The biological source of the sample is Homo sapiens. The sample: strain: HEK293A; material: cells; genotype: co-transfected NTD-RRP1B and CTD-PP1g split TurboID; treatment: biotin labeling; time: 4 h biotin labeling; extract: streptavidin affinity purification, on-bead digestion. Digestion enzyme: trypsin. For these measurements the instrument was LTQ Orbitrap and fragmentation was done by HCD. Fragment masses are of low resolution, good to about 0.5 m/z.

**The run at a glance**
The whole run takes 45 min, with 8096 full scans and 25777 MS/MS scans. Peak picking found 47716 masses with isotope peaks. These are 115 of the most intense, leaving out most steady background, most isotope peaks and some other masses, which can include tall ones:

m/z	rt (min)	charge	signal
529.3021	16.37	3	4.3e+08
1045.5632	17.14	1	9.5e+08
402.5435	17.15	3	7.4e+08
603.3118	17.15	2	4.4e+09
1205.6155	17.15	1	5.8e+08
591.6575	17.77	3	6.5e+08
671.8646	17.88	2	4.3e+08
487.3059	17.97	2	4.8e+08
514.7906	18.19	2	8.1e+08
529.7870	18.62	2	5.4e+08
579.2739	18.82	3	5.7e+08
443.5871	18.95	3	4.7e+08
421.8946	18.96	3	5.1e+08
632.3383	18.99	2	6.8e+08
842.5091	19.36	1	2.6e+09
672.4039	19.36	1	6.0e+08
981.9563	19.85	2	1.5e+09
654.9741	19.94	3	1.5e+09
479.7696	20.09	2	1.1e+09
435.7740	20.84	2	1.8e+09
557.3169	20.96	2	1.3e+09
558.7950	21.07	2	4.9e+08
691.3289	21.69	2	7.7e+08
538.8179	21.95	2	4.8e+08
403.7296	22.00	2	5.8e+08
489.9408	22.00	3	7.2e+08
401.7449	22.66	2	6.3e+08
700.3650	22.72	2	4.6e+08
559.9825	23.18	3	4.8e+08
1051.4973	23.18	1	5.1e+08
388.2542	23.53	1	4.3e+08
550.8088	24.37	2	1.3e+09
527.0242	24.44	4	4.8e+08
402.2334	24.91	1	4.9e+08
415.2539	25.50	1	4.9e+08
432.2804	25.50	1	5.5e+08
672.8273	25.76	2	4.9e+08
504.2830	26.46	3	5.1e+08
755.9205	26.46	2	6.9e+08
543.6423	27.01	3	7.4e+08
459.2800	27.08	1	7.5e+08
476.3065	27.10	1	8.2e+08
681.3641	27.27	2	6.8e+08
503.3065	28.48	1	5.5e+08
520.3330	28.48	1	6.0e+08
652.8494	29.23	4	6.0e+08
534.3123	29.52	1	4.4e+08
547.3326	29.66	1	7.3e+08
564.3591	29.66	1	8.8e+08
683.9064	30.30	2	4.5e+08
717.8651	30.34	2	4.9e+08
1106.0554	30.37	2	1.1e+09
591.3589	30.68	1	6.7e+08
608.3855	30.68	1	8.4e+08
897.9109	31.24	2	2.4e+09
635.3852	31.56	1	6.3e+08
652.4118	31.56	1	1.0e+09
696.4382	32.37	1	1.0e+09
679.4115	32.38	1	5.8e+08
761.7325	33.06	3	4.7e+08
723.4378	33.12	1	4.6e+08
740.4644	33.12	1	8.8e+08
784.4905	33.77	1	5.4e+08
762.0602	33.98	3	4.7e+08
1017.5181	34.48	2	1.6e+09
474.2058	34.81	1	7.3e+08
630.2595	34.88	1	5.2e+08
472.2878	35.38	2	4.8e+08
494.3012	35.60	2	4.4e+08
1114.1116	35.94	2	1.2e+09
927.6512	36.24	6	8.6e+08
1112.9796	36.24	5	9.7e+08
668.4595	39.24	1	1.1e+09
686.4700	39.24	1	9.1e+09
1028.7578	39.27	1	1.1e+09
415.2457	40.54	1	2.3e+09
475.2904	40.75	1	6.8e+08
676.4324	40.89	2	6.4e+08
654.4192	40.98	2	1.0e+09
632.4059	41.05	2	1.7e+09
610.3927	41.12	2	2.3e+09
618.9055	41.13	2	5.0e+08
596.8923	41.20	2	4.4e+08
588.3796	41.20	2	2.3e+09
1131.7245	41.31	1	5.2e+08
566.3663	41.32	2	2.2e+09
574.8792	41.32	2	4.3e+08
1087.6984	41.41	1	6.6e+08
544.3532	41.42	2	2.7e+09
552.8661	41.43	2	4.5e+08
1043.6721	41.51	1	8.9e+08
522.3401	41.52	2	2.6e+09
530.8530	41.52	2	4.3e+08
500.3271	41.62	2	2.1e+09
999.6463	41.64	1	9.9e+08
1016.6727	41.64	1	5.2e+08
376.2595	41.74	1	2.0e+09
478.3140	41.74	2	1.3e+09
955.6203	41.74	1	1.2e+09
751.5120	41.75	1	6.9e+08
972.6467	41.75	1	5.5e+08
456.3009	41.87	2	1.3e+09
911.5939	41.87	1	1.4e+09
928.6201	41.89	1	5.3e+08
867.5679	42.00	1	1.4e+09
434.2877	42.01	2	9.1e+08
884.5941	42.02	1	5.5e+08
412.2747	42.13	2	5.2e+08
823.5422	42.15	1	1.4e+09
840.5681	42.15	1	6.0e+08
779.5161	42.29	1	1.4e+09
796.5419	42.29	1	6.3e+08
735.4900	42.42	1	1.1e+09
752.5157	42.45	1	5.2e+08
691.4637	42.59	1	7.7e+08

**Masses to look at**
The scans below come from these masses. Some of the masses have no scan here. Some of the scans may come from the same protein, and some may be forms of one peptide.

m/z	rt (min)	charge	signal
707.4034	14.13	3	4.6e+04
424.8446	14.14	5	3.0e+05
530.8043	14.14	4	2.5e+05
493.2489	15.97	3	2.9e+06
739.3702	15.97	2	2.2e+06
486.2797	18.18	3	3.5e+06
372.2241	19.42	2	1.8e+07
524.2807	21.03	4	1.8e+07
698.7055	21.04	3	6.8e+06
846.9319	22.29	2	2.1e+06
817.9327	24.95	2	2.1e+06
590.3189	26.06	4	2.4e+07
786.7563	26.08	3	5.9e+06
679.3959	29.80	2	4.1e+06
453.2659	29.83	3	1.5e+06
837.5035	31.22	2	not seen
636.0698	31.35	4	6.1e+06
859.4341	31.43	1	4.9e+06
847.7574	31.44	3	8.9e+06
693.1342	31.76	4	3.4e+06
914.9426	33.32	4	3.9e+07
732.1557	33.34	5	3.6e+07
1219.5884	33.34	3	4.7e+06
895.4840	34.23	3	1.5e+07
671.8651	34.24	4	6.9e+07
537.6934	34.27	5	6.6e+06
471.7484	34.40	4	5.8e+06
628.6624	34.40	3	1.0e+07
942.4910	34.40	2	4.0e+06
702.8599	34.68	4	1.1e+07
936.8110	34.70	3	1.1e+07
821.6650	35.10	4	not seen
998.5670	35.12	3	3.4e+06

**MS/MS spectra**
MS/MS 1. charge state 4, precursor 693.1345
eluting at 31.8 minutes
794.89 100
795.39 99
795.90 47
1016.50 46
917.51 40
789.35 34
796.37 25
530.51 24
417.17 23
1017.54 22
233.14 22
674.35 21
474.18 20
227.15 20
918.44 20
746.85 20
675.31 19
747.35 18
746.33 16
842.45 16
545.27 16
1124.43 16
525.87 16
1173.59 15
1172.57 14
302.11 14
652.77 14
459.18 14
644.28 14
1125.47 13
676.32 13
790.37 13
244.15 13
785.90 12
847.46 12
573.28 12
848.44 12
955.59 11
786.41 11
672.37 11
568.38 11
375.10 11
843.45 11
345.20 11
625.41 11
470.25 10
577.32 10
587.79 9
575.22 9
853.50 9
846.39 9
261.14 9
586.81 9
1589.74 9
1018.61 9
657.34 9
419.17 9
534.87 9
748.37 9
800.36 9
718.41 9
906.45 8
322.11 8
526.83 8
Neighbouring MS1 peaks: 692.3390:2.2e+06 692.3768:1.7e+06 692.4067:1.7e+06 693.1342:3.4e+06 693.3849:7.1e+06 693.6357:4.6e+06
Explained peaks: y15²⁺ (794.89); y9 (1016.50); y8 (917.51); y7 (789.35); y15³⁺ (530.51); y9 M+1 (1017.54); y6 (674.35); y4 (474.18); b2 (227.15); y8 M+1 (918.44); y14²⁺ (746.85); y11 (1172.57); y5²⁺ (302.11); y8²⁺ (459.18); y12²⁺ (644.28); y7 M+1 (790.37); y15-H2O²⁺ (785.90); y3 (345.20); b6 (625.41); b8 (853.50); y11²⁺ (586.81); y6-NH3 (657.34); b10²⁺ (534.87)
Top candidate: LLAKKAEVNTIPGFDGVVKDAEEAVR 99%

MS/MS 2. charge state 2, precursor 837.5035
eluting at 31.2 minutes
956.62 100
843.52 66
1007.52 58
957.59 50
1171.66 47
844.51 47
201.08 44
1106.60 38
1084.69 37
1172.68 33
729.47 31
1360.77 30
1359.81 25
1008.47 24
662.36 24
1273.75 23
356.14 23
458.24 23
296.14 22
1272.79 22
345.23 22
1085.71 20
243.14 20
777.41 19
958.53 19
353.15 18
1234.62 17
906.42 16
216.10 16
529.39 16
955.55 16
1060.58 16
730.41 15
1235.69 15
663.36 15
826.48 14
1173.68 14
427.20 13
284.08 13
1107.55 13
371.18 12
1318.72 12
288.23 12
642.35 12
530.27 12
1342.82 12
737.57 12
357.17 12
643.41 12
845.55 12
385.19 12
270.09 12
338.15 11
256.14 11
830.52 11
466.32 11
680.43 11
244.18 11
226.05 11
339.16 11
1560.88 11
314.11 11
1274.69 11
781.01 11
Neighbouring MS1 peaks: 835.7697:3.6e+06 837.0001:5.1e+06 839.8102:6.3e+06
Explained peaks: no ion series assigned
Top candidate: no confident match

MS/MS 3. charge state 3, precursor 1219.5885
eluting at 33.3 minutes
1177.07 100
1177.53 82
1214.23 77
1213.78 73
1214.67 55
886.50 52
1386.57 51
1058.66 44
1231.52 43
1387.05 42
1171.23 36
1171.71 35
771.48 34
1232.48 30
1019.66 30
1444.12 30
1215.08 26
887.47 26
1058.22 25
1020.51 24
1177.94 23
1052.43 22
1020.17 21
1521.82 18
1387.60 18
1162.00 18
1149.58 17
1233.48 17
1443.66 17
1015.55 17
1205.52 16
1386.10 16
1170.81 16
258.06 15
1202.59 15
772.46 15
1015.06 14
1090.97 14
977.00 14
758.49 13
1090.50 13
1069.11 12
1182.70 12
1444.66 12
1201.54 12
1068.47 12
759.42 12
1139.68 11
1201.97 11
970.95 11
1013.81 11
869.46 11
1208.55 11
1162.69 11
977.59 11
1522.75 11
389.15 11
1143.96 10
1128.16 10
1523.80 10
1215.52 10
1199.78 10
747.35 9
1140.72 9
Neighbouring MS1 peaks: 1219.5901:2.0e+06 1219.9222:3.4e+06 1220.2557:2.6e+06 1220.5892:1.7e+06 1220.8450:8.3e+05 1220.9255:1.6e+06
Explained peaks: y7 (886.50); b25²⁺ (1386.57); y9 (1058.66); b10 (1231.52); b31³⁺ (1171.23); y6 (771.48); b10 M+1 (1232.48); y27³⁺ (1019.66); b26²⁺ (1444.12); y7 M+1 (887.47); y14 (1521.82); y10 (1205.52); y6 M+1 (772.46); b27³⁺ (1015.06); y18²⁺ (977.00); b18²⁺ (1068.47); b20²⁺ (1139.68); y7-NH3 (869.46); y14 M+1 (1522.75); y3 (389.15); b30³⁺ (1128.16)
Top candidate: IAWDDEETRDGFRLSSQEAASSFGDDRLLIEK 90%

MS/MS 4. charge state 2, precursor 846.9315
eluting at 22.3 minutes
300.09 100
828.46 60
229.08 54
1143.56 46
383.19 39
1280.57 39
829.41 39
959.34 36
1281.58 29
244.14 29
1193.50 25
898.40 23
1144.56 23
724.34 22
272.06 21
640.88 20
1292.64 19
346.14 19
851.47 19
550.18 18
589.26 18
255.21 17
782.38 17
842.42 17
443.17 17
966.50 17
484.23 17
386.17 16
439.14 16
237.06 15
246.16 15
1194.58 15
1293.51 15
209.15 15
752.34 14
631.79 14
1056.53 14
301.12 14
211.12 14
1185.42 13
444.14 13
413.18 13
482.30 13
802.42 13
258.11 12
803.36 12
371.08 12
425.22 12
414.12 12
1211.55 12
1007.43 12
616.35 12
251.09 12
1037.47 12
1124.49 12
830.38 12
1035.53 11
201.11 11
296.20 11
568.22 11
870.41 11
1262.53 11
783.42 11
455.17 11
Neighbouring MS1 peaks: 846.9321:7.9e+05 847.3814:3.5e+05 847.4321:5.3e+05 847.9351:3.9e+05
Explained peaks: b3 (300.09); b2 (229.08); y11 (1143.56); y3 (383.19); y12 (1280.57); y12 M+1 (1281.58); b12-H2O (1193.50); y11 M+1 (1144.56); a3 (272.06); y12²⁺ (640.88); b13-H2O (1292.64); b8 (851.47); b5 (550.18); y15²⁺ (782.38); y8 (842.42); b9 (966.50); y2 (246.16); b12-H2O M+1 (1194.58); b13-H2O M+1 (1293.51); b7 (752.34); y10 (1056.53); b2-H2O (211.12); b4 (413.18); y4 (482.30); b12 (1211.55); b10 (1037.47); b11 (1124.49); a2 (201.11); y12-H2O (1262.53)
Top candidate: [+27.9949]-TVAIHSDVDASSVHVK 65%; or T[+27.9949]VAIHSDVDASSVHVK 25%

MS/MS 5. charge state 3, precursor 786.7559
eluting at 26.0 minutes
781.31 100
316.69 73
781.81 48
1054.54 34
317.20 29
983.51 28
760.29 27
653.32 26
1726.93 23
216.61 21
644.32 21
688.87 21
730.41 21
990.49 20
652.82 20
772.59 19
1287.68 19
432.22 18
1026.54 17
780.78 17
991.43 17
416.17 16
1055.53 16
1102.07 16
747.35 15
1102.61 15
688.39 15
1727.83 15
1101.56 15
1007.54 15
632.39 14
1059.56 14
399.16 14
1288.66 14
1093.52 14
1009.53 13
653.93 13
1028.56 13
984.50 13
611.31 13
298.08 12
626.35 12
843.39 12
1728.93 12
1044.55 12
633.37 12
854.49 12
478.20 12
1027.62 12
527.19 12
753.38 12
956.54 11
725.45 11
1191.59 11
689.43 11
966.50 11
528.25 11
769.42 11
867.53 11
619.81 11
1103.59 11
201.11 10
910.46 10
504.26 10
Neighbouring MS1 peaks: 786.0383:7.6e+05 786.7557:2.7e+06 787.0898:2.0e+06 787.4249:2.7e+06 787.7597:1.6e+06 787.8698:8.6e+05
Explained peaks: y5²⁺ (316.69); b9 (1054.54); b8 (983.51); y11²⁺ (653.32); b15 (1726.93); y3²⁺ (216.61); y12²⁺ (688.87); y8-NH3 (990.49); y11-NH3 (1287.68); y3 (432.22); a9 (1026.54); precursor-H2O³⁺ (780.78); b9 M+1 (1055.53); y19²⁺ (1102.07); y6 (747.35); y9-H2O (1102.61); b15 M+1 (1727.83); y8 (1007.54); y5 (632.39); b3 (399.16); y11-NH3 M+1 (1288.66); b8 M+1 (984.50); b5 (626.35); y7-NH3 (843.39); y18²⁺ (1044.55); b7 (854.49); b4 (527.19); y13²⁺ (753.38); b6 (725.45); b8-NH3 (966.50); b11²⁺ (619.81); y8²⁺ (504.26)
Top candidate: RNQKVVEEAPSIFLDAETRR 99%

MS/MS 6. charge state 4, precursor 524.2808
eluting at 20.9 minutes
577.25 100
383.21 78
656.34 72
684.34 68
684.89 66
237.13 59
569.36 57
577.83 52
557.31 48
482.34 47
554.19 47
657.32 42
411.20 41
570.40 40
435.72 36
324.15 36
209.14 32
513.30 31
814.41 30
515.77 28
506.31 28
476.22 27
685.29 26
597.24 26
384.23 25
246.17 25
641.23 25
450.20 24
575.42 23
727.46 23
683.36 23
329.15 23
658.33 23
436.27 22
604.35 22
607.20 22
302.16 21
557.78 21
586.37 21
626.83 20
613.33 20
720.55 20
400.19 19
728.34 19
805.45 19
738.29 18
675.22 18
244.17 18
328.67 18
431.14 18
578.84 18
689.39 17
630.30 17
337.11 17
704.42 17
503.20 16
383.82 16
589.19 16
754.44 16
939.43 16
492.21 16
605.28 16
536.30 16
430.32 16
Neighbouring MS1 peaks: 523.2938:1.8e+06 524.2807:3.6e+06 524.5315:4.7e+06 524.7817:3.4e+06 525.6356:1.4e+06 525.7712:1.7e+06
Explained peaks: b11²⁺ (577.25); y3 (383.21); y6 (656.34); b13²⁺ (684.34); y5 (569.36); y4 (482.34); b5-H2O (513.30); b8 (814.41); b9²⁺ (476.22); y2 (246.17); y7 (727.46); b7-H2O (683.36); b3 (302.16); b12²⁺ (626.83); b6-NH3 (613.33); y6²⁺ (328.67); b6 (630.30); b15-H2O²⁺ (754.44); b4 (430.32)
Top candidate: MGIKTVAIHSDVDASSVHVK 99%

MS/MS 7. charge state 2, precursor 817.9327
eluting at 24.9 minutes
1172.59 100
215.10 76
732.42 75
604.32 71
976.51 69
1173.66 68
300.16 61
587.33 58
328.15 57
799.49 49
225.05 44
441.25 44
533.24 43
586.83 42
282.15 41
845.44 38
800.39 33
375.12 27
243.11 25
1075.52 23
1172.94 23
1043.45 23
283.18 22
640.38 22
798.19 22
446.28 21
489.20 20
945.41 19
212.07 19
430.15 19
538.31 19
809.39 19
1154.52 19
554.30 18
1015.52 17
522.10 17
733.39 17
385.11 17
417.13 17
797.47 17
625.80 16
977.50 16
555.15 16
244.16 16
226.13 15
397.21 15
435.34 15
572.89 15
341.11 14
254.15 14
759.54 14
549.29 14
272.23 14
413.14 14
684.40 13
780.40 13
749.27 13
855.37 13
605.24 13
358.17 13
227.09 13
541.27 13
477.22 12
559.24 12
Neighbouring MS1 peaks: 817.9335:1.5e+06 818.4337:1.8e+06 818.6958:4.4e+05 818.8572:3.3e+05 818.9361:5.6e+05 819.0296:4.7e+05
Explained peaks: y13 (1172.59); a2 (215.10); y9 (732.42); y8 (604.32); y11 (976.51); b3 (300.16); b2-H2O (225.05); y7 (533.24); y13²⁺ (586.83); b3-H2O (282.15); y10 (845.44); y5 (375.12); b2 (243.11); y12 (1075.52); y6 (446.28); y12²⁺ (538.31); y9 M+1 (733.39); y11 M+1 (977.50); a3 (272.23); y8 M+1 (605.24); y5-NH3 (358.17)
Top candidate: EIGYPVMIKASAGGGGK 99%

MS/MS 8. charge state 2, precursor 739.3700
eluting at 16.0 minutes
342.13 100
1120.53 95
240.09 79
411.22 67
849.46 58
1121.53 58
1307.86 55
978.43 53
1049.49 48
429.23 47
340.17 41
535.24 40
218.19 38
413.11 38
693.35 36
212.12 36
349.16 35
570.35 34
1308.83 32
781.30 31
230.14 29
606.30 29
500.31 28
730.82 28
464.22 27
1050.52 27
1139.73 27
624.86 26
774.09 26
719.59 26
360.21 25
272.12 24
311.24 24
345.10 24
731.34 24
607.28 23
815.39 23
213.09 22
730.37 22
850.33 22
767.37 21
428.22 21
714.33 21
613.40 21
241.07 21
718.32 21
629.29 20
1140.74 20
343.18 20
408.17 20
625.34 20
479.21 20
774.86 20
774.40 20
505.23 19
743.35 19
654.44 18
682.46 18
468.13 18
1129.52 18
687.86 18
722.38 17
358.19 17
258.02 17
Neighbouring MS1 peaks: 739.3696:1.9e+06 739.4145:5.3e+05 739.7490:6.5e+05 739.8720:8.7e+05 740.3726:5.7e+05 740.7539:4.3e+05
Explained peaks: y12 (1120.53); b5-H2O (411.22); y9 (849.46); y12 M+1 (1121.53); y10 (978.43); y11 (1049.49); b5 (429.23); b4-H2O (340.17); y5 (535.24); y2 (218.19); y7 (693.35); b3-H2O (212.12); y3 (349.16); b3 (230.14); y6 (606.30); b6 (500.31); y4 (464.22); y11 M+1 (1050.52); y13²⁺ (624.86); precursor-H2O²⁺ (730.37); y9 M+1 (850.33); b9-H2O (767.37); b7 (629.29); y8-H2O (774.40); b13 (1129.52); b4 (358.19)
Top candidate: AGTKAAEGVSAADMAK 99%

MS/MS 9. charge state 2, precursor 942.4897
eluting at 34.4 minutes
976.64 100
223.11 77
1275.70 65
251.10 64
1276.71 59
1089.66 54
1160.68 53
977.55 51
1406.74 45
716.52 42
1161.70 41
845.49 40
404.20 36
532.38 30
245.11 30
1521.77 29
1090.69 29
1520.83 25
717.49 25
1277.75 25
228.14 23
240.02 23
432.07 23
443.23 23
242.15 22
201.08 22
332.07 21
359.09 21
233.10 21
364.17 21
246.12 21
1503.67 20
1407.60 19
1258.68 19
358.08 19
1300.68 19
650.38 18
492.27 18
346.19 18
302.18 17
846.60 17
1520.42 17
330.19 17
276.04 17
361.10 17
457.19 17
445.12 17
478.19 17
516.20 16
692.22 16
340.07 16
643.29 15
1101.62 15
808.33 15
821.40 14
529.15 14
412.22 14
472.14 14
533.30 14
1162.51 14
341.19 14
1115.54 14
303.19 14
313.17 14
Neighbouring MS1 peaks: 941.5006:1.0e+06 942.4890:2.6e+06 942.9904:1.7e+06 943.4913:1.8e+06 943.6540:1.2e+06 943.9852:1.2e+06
Explained peaks: y8 (976.64); a2 (223.11); y11 (1275.70); b2 (251.10); y11 M+1 (1276.71); y9 (1089.66); y10 (1160.68); y8 M+1 (977.55); y12 (1406.74); y6 (716.52); y10 M+1 (1161.70); y7 (845.49); y3 (404.20); y4 (532.38); y13 M+1 (1521.77); y9 M+1 (1090.69); y13 (1520.83); y6 M+1 (717.49); b2-H2O (233.10); b3 (364.17); y12 M+1 (1407.60); y11-NH3 (1258.68); b3-H2O (346.19); y7 M+1 (846.60); y2 (276.04); b4 (478.19); y4 M+1 (533.30)
Top candidate: SYLNMDAIMEAIKKTR 99%

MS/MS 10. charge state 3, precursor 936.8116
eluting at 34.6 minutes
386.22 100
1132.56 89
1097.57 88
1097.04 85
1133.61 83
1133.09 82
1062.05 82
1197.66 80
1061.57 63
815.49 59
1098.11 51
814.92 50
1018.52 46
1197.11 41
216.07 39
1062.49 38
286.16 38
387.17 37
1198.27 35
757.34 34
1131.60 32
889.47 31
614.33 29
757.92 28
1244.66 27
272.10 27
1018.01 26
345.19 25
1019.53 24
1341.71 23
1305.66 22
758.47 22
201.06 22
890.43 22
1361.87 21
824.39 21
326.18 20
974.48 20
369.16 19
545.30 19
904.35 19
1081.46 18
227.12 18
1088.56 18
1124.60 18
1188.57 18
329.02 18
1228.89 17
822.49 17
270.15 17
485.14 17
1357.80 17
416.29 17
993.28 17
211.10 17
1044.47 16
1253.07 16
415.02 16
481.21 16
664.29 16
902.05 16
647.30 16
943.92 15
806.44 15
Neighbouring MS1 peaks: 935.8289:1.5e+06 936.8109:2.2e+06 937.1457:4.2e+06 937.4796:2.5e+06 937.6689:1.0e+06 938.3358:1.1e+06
Explained peaks: y3 (386.22); y20²⁺ (1132.56); y19²⁺ (1097.04); y18²⁺ (1062.05); y13²⁺ (814.92); y8 (1018.52); y21²⁺ (1197.11); y3 M+1 (387.17); y9 (1131.60); y7 (889.47); y5 (614.33); y12²⁺ (757.92); y10 (1244.66); y2 (272.10); y17²⁺ (1018.01); y8 M+1 (1019.53); b2 (201.06); y7 M+1 (890.43); y16²⁺ (974.48); y3-NH3 (369.16); b5 (545.30); b3-H2O (270.15); y11 (1357.80); b4 (416.29)
Top candidate: LSSQEAASSFGDDRLLIEKFIDNPR 99%

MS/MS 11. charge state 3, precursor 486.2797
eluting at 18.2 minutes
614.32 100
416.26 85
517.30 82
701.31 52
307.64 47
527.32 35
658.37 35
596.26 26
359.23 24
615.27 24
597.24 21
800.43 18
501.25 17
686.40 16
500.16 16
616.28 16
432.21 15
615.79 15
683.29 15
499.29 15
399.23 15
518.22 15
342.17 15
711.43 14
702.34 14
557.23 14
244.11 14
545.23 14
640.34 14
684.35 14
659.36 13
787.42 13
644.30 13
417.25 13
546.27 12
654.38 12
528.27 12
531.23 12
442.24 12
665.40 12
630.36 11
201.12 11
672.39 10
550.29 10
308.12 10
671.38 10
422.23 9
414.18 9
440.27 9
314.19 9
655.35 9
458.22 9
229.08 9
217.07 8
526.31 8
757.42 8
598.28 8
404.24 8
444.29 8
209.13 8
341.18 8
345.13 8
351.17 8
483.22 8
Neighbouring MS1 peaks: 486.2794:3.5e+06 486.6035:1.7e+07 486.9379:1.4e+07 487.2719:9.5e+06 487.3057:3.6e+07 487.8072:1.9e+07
Explained peaks: no ion series assigned
Top candidate: no confident match

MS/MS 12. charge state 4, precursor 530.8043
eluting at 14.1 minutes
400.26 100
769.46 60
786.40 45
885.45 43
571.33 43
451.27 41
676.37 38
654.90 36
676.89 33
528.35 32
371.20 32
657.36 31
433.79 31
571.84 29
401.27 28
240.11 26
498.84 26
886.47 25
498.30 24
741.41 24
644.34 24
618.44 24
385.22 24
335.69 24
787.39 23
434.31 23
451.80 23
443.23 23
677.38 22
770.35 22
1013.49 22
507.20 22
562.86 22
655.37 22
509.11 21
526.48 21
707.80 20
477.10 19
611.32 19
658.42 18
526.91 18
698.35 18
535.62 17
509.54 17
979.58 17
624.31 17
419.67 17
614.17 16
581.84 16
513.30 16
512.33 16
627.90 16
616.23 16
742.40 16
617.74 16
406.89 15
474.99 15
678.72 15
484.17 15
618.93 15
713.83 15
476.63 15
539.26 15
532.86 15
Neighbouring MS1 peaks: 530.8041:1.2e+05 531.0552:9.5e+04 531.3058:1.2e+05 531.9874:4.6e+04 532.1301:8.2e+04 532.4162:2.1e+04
Explained peaks: y3 (400.26); b8 (769.46); y6 (786.40); y7 (885.45); y9²⁺ (571.33); y11³⁺ (451.27); y11²⁺ (676.37); y17³⁺ (654.90); y4 (528.35); y5 (657.36); b9²⁺ (433.79); y3 M+1 (401.27); y7 M+1 (886.47); a8 (741.41); b12²⁺ (618.44); b8²⁺ (385.22); y6 M+1 (787.39); b4 or y7²⁺ (443.23); b8 M+1 (770.35); y8 (1013.49); precursor-H2O⁴⁺ (526.48); b7 (698.35); b10 (979.58); a5 (512.33); y10²⁺ (627.90)
Top candidate: SAKRPSAAPIKQVEEKPQR 99%

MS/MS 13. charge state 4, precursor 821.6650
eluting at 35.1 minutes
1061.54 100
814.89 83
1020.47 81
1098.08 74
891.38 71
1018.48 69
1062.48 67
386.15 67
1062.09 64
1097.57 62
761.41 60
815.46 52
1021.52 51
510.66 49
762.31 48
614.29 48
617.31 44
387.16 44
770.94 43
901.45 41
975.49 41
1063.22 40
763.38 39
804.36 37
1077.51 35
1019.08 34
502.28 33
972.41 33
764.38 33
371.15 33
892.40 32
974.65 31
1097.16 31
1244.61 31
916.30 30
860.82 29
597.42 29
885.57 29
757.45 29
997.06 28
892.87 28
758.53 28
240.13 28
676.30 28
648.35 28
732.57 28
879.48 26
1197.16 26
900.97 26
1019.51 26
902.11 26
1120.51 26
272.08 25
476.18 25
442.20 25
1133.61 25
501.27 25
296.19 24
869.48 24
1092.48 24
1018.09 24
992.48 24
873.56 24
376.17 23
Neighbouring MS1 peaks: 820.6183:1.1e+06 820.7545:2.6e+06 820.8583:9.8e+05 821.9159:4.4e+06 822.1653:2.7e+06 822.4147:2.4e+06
Relative to scan 10, this peptide measures about 475.22 Da heavier. Shared peaks include that scan's y5, y8, y10, y12²⁺, y13²⁺, y16²⁺, y17²⁺ and y21²⁺. Moved by the same mass: that scan's b2 to 676.30 (b6 here), b4 to 891.38 (b8 here).
Explained peaks: y18²⁺ (1061.54); y13²⁺ (814.89); b9 or b19²⁺ (1020.47); b8 (891.38); y8 (1018.48); y3 (386.15); y19²⁺ (1097.57); y6 (761.41); b9²⁺ (510.66); y5 (614.29); b15²⁺ (770.94); y15²⁺ (901.45); b20²⁺ (1077.51); b8 M+1 (892.40); y16²⁺ (974.65); y10 (1244.61); y12²⁺ (757.45); b6 (676.30); a6 (648.35); y21²⁺ (1197.16); y2 (272.08); b4 (476.18); b21²⁺ (1133.61); y4 (501.27); y17²⁺ (1018.09); a9 (992.48)
Top candidate: DGFRLSSQEAASSFGDDRLLIEKFIDNPR 99%

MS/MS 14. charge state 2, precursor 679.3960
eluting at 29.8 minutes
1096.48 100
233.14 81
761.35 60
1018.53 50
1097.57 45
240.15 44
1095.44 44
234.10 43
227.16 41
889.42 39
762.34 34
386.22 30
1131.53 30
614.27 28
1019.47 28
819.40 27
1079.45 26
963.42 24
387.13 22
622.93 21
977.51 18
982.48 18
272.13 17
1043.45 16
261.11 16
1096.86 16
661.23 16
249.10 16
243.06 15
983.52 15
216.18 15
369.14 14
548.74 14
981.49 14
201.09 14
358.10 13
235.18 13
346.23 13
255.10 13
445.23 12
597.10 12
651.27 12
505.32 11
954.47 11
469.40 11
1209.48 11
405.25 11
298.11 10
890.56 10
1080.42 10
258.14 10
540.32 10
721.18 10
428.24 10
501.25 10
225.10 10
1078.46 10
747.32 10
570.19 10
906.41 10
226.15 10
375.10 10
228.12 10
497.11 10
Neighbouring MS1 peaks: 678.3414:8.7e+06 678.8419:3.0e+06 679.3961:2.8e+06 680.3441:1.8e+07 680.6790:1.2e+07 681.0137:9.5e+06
Against scan 10, the neutral mass is about 1450.64 Da lighter. The peaks in common include scan 10's y2, y3, y5, y7, y8 and y9.
Explained peaks: y6 (761.35); y8 (1018.53); b2 (227.16); y7 (889.42); y6 M+1 (762.34); y3 (386.22); y9 (1131.53); y5 (614.27); y8 M+1 (1019.47); y10²⁺ (622.93); y2 (272.13); y3-NH3 (369.14); y2-NH3 (255.10); y7²⁺ (445.23); b8-H2O (954.47); b4 (469.40); y7 M+1 (890.56); y4 (501.25)
Top candidate: LLIEKFIDNPR 99%

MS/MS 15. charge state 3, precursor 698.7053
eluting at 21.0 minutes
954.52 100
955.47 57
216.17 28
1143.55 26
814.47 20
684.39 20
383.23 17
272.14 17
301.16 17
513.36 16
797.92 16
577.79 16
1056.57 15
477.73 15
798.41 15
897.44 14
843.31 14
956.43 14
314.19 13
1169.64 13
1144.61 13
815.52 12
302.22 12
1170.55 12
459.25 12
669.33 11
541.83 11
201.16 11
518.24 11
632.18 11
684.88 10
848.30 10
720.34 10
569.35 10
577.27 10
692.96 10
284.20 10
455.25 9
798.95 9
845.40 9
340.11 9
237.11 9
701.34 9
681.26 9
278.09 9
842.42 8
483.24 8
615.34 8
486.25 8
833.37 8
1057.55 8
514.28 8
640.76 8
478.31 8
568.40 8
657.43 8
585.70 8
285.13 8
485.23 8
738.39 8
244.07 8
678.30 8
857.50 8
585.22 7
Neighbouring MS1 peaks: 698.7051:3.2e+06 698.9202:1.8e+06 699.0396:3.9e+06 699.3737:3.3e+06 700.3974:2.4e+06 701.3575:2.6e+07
The same neutral mass as scan 6, at another charge and at about the same time. Recurring here: that scan's b8, y3 and y5.
Explained peaks: y11 (1143.55); b8 (814.47); b13²⁺ or b7-NH3 (684.39); y3 (383.23); b5-H2O (513.36); b16-H2O²⁺ (797.92); b11²⁺ (577.79); y10 (1056.57); y17²⁺ (897.44); y11 M+1 (1144.61); b8 M+1 (815.52); b14²⁺ (720.34); y5 (569.35); precursor-H2O³⁺ (692.96); b3-H2O (284.20); b7 (701.34); y8 (842.42); y10 M+1 (1057.55); y12²⁺ (640.76); b11-H2O²⁺ (568.40)
Top candidate: MGIKTVAIHSDVDASSVHVK 99%

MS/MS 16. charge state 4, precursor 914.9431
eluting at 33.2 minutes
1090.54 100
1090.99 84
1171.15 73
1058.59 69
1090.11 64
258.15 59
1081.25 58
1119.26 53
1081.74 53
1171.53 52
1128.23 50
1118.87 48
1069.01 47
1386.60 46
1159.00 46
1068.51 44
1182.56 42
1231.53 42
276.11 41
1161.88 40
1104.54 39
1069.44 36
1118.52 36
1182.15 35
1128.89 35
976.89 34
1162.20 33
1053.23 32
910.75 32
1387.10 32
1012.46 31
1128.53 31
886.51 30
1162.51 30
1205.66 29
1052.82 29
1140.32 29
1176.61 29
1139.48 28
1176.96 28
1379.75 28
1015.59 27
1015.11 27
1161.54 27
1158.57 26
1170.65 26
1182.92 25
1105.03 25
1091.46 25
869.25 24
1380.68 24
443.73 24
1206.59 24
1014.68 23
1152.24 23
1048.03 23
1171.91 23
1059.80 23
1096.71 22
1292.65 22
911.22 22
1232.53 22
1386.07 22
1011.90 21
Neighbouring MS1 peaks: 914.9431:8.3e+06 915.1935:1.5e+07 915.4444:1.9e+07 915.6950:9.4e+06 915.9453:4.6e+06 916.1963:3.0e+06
Same neutral mass as scan 3, at another charge and at about the same time. Recurring here: that scan's b20²⁺, b25²⁺, b27³⁺, b30³⁺, b31³⁺, y7, y9 and y10.
Explained peaks: b31³⁺ (1171.15); y9 (1058.59); b30³⁺ (1128.23); b25²⁺ (1386.60); b18²⁺ (1068.51); b10 (1231.53); y2 (276.11); y31³⁺ (1182.15); y18²⁺ or y26³⁺ (976.89); precursor-H2O⁴⁺ (910.75); y7 (886.51); y10 (1205.66); b28³⁺ (1052.82); b20²⁺ (1139.48); y12 (1379.75); b27³⁺ (1015.11); y30³⁺ (1158.57); y12 M+1 (1380.68); y7²⁺ (443.73); y10 M+1 (1206.59); y11 (1292.65); b10 M+1 (1232.53)
Top candidate: IAWDDEETRDGFRLSSQEAASSFGDDRLLIEK 99%

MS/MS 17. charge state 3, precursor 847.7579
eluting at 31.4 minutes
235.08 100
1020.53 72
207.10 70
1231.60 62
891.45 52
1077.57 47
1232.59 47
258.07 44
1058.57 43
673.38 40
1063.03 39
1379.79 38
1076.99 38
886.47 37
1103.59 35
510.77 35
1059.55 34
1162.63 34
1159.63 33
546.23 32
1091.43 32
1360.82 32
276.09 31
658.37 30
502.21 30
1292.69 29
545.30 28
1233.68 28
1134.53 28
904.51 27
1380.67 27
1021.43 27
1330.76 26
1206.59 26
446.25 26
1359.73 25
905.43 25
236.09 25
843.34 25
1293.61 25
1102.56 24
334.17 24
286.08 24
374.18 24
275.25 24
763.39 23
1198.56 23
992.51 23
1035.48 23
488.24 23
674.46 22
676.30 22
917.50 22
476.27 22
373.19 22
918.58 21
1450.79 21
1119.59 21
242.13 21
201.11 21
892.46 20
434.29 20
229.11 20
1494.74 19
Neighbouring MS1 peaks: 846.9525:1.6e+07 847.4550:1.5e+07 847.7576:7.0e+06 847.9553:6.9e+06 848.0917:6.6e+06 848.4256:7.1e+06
Relative to scan 13, this peptide measures about 742.38 Da lighter. Recurring here: scan 13's b4, b6, b8 and b9²⁺. Shifted by that mass: scan 13's y8 to 276.09 (y2 here), y10 to 502.21 (y4 here).
Explained peaks: b9 or b19²⁺ (1020.53); b8 (891.45); y9 (1058.57); y12 (1379.79); b20²⁺ (1076.99); y7 (886.47); b9²⁺ (510.77); y9 M+1 (1059.55); b11 (1162.63); b10²⁺ (546.23); b10 (1091.43); y2 (276.09); b6-H2O (658.37); y4 (502.21); y11 (1292.69); y12 M+1 (1380.67); b8²⁺ (446.25); y11 M+1 (1293.61); y20-H2O²⁺ (1102.56); b7 (763.39); b22²⁺ (1198.56); a9 (992.51); b6 (676.30); b4 (476.27); y13 (1450.79); b8 M+1 (892.46)
Top candidate: DGFRLSSQEAASSFGDDRLLIEK 99%

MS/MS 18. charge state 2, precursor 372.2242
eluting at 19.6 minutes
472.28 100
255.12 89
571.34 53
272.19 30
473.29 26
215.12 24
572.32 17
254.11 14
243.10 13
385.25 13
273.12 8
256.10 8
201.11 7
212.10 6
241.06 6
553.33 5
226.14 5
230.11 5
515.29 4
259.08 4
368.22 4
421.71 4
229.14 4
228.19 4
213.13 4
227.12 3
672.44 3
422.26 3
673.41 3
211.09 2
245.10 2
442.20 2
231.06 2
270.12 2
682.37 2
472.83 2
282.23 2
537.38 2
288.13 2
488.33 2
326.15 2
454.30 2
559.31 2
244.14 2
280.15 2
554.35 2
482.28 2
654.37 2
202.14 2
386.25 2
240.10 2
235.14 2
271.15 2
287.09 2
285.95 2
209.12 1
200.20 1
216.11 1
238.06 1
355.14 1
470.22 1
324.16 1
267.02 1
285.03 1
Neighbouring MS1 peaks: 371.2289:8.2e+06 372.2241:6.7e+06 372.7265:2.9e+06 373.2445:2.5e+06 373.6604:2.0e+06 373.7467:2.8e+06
Explained peaks: b5 (472.28); y2-NH3 (255.12); y5 (571.34); y2 (272.19); y5 M+1 (572.32); y2-H2O (254.11); y4²⁺ or b3-NH3 (243.10); y3 (385.25); y5-H2O (553.33); y3-NH3 (368.22); y6 (672.44); b5-H2O (454.30); y3 M+1 (386.25)
Top candidate: ATSVLPR 80%

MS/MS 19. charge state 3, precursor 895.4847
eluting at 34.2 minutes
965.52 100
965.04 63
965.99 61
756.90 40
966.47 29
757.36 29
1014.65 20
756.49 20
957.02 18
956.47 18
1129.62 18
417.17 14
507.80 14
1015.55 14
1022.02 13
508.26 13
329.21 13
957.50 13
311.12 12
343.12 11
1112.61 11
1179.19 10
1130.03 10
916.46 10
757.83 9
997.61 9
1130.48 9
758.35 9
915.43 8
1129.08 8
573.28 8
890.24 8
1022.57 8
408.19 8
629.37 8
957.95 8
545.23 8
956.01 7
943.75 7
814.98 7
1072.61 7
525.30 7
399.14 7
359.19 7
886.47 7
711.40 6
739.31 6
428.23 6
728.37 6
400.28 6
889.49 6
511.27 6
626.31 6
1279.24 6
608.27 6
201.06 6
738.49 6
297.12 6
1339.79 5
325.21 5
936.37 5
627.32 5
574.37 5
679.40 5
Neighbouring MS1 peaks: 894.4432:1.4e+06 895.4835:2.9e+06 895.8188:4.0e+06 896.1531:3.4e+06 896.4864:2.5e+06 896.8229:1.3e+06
Explained peaks: y18²⁺ (965.04); y14²⁺ (756.90); y9 (1014.65); b7 (756.49); y10 (1129.62); y9²⁺ (507.80); y9 M+1 (1015.55); y19²⁺ (1022.02); b3 (329.21); y10-NH3 (1112.61); y17²⁺ (916.46); y9-NH3 (997.61); y21²⁺ (1129.08); y11²⁺ (629.37); b5-NH3 (525.30); y3 (359.19); b4 (428.23); b6-NH3 (626.31); b7-H2O (738.49); y12-NH3 (1339.79)
Top candidate: KAEVNTIPGFDGVVKDAEEAVRIAR 99%

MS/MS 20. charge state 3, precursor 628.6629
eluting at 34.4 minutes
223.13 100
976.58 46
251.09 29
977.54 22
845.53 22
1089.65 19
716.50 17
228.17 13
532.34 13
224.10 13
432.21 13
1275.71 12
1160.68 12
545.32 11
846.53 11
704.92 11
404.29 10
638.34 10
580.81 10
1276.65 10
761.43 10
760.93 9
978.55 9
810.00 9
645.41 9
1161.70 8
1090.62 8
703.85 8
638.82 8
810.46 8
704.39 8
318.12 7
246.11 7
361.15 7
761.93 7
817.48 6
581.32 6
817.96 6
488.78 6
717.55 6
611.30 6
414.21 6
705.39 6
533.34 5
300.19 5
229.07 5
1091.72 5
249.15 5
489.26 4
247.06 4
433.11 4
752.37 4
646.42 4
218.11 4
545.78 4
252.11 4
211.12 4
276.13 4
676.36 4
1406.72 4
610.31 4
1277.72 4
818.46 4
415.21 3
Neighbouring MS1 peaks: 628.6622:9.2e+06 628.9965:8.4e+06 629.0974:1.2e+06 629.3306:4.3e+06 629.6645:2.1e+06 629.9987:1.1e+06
The same neutral mass as scan 9, at another charge and at about the same time. Shared peaks include scan 9's y4, y6, y7, y8, y9, y10, y11 and y12.
Explained peaks: a2 (223.13); y8 (976.58); b2 (251.09); y8 M+1 (977.54); y7 (845.53); y9 (1089.65); y6 (716.50); y4 (532.34); y11 (1275.71); y10 (1160.68); y9²⁺ or y14³⁺ (545.32); y7 M+1 (846.53); y3 (404.29); y11²⁺ (638.34); y10²⁺ (580.81); y11 M+1 (1276.65); y13²⁺ (760.93); y5 (645.41); y10 M+1 (1161.70); y9 M+1 (1090.62); y12²⁺ (703.85); y14²⁺ (817.48); y8²⁺ (488.78); y6 M+1 (717.55); b11-H2O²⁺ (611.30); y4 M+1 (533.34); y5 M+1 (646.42); y2 (276.13); y12 (1406.72)
Top candidate: SYLNMDAIMEAIKKTR 99%

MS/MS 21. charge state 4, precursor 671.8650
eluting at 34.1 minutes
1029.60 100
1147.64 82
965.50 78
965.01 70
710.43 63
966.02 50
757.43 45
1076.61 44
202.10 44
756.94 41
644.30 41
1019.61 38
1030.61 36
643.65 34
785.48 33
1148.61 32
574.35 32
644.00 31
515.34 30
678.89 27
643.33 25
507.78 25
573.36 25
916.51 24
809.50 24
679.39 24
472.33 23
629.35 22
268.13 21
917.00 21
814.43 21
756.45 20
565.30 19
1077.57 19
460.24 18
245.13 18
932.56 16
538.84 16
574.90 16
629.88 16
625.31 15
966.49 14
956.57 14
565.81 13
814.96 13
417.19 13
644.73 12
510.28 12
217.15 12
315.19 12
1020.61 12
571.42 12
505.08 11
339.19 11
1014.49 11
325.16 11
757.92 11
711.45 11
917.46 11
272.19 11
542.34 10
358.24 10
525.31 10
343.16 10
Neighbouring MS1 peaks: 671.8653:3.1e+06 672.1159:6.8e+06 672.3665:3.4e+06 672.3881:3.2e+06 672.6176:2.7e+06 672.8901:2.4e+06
Same neutral mass as scan 19, at another charge and at about the same time. Shared peaks include that scan's b7, y9, y9²⁺, y11²⁺, y14²⁺, y17²⁺ and y18²⁺.
Explained peaks: y18²⁺ (965.50); b21-H2O²⁺ (1076.61); y14²⁺ (756.94); y18³⁺ (644.00); y4 (515.34); y12²⁺ (678.89); b6 (643.33); y9²⁺ (507.78); y17²⁺ (916.51); y8²⁺ (472.33); y11²⁺ (629.35); y7 or y15²⁺ (814.43); b7 (756.45); y10²⁺ (565.30); b6-H2O (625.31); y14³⁺ (505.08); y9 (1014.49); b5 (542.34); b5-NH3 (525.31)
Top candidate: KAEVNTIPGFDGVVKDAEEAVRIAR 99%

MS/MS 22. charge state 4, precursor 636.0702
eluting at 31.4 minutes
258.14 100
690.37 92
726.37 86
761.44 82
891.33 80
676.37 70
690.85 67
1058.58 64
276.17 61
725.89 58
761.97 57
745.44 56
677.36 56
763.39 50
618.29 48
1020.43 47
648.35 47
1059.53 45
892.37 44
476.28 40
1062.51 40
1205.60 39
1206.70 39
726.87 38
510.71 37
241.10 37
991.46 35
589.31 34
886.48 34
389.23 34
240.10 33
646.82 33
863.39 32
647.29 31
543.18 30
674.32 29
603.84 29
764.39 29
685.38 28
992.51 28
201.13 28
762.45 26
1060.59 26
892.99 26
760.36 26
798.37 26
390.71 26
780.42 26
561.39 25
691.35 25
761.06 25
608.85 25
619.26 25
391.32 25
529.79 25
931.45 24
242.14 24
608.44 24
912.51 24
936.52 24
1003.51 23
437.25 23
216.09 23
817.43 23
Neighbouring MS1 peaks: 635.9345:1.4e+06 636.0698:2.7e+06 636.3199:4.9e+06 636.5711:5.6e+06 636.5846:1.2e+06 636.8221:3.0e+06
Same neutral mass as scan 17, at another charge and at about the same time. Shared peaks include that scan's b4, b6, b7, b8, b9²⁺, y2, y7 and y9.
Explained peaks: y12²⁺ (690.37); y13²⁺ (726.37); y14²⁺ (761.44); b8 (891.33); b6 (676.37); y9 (1058.58); y2 (276.17); b7 (763.39); b9 or b19²⁺ (1020.43); y9 M+1 (1059.53); b8 M+1 (892.37); b4 (476.28); y10 (1205.60); b9²⁺ (510.71); b5 (589.31); y7 (886.48); y3 (389.23); y11²⁺ (646.82); b7 M+1 (764.39); y9²⁺ (529.79); b9-NH3 (1003.51)
Top candidate: DGFRLSSQEAASSFGDDRLLIEK 99%

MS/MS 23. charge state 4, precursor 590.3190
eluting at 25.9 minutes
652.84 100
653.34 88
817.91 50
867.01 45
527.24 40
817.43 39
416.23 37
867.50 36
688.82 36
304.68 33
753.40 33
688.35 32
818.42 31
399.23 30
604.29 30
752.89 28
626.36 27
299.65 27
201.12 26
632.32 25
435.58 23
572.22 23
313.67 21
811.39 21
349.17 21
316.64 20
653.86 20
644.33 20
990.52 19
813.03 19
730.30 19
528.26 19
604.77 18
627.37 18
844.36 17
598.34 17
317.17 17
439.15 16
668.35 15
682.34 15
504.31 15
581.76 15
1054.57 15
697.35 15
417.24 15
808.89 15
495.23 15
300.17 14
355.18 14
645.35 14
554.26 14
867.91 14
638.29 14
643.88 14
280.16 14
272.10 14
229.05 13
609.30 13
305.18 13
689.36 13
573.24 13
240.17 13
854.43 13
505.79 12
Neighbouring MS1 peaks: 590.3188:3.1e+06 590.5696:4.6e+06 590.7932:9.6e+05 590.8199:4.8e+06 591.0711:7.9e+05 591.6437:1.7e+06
Same neutral mass as scan 5, in a different charge state and at about the same time. Recurring here: that scan's b5, b7, b9, y5, y8²⁺, y11²⁺, y12²⁺ and y13²⁺.
Explained peaks: y11²⁺ (652.84); y14²⁺ (817.91); y15²⁺ (867.01); b4 (527.24); y12²⁺ (688.82); b3 (399.23); y10²⁺ (604.29); y13²⁺ (752.89); b5 (626.36); y5 (632.32); b5²⁺ (313.67); y8-NH3 (990.52); y6-NH3 (730.30); b4 M+1 (528.26); y8²⁺ (504.31); b9 (1054.57); b5-NH3 (609.30); b7 (854.43)
Top candidate: RNQKVVEEAPSIFLDAETRR 99%

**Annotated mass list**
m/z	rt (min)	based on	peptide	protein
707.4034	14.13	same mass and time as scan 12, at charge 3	SAKRPSAAPIKQVEEKPQR	CKAP5
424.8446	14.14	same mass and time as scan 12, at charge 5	SAKRPSAAPIKQVEEKPQR	CKAP5
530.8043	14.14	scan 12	SAKRPSAAPIKQVEEKPQR	CKAP5
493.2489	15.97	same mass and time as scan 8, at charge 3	AGTKAAEGVSAADMAK	RBM28
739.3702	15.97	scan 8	AGTKAAEGVSAADMAK	RBM28
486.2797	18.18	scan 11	not assigned	-
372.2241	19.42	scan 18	ATSVLPR (uncertain)	-
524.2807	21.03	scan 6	MGIKTVAIHSDVDASSVHVK	PCCA
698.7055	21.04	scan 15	MGIKTVAIHSDVDASSVHVK	PCCA
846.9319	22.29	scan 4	[+27.9949]-TVAIHSDVDASSVHVK (site uncertain)	PCCA
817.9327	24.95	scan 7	EIGYPVMIKASAGGGGK	PCCA
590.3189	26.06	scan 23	RNQKVVEEAPSIFLDAETRR	PCCA
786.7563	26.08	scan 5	RNQKVVEEAPSIFLDAETRR	PCCA
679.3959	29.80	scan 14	LLIEKFIDNPR	PCCA
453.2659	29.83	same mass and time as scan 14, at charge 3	LLIEKFIDNPR	PCCA
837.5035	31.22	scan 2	not assigned	-
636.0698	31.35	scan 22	DGFRLSSQEAASSFGDDRLLIEK	PCCA
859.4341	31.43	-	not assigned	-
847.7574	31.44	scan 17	DGFRLSSQEAASSFGDDRLLIEK	PCCA
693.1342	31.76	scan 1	LLAKKAEVNTIPGFDGVVKDAEEAVR	PCCA
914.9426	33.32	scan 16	IAWDDEETRDGFRLSSQEAASSFGDDRLLIEK	PCCA
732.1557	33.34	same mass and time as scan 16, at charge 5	IAWDDEETRDGFRLSSQEAASSFGDDRLLIEK	PCCA
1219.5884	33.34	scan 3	IAWDDEETRDGFRLSSQEAASSFGDDRLLIEK	PCCA
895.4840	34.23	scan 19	KAEVNTIPGFDGVVKDAEEAVRIAR	PCCA
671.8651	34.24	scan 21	KAEVNTIPGFDGVVKDAEEAVRIAR	PCCA
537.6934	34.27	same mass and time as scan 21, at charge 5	KAEVNTIPGFDGVVKDAEEAVRIAR	PCCA
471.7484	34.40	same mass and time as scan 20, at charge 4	SYLNMDAIMEAIKKTR	PCCA
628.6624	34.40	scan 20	SYLNMDAIMEAIKKTR	PCCA
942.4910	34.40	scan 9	SYLNMDAIMEAIKKTR	PCCA
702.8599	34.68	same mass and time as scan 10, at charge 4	LSSQEAASSFGDDRLLIEKFIDNPR	PCCA
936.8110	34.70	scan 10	LSSQEAASSFGDDRLLIEKFIDNPR	PCCA
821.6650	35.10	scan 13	DGFRLSSQEAASSFGDDRLLIEKFIDNPR	PCCA
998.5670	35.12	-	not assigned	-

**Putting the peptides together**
- Scans 1, 3, 4, 5, 6, 7, 9, 10, 13, 14, 15, 16, 17, 19, 20, 21, 22 and 23: 12 peptides of Propionyl-CoA carboxylase alpha chain, mitochondrial (PCCA, P05165). These scans cover residues 85-104, 120-135, 182-227, 231-268 and 295-314 of its 728 residues.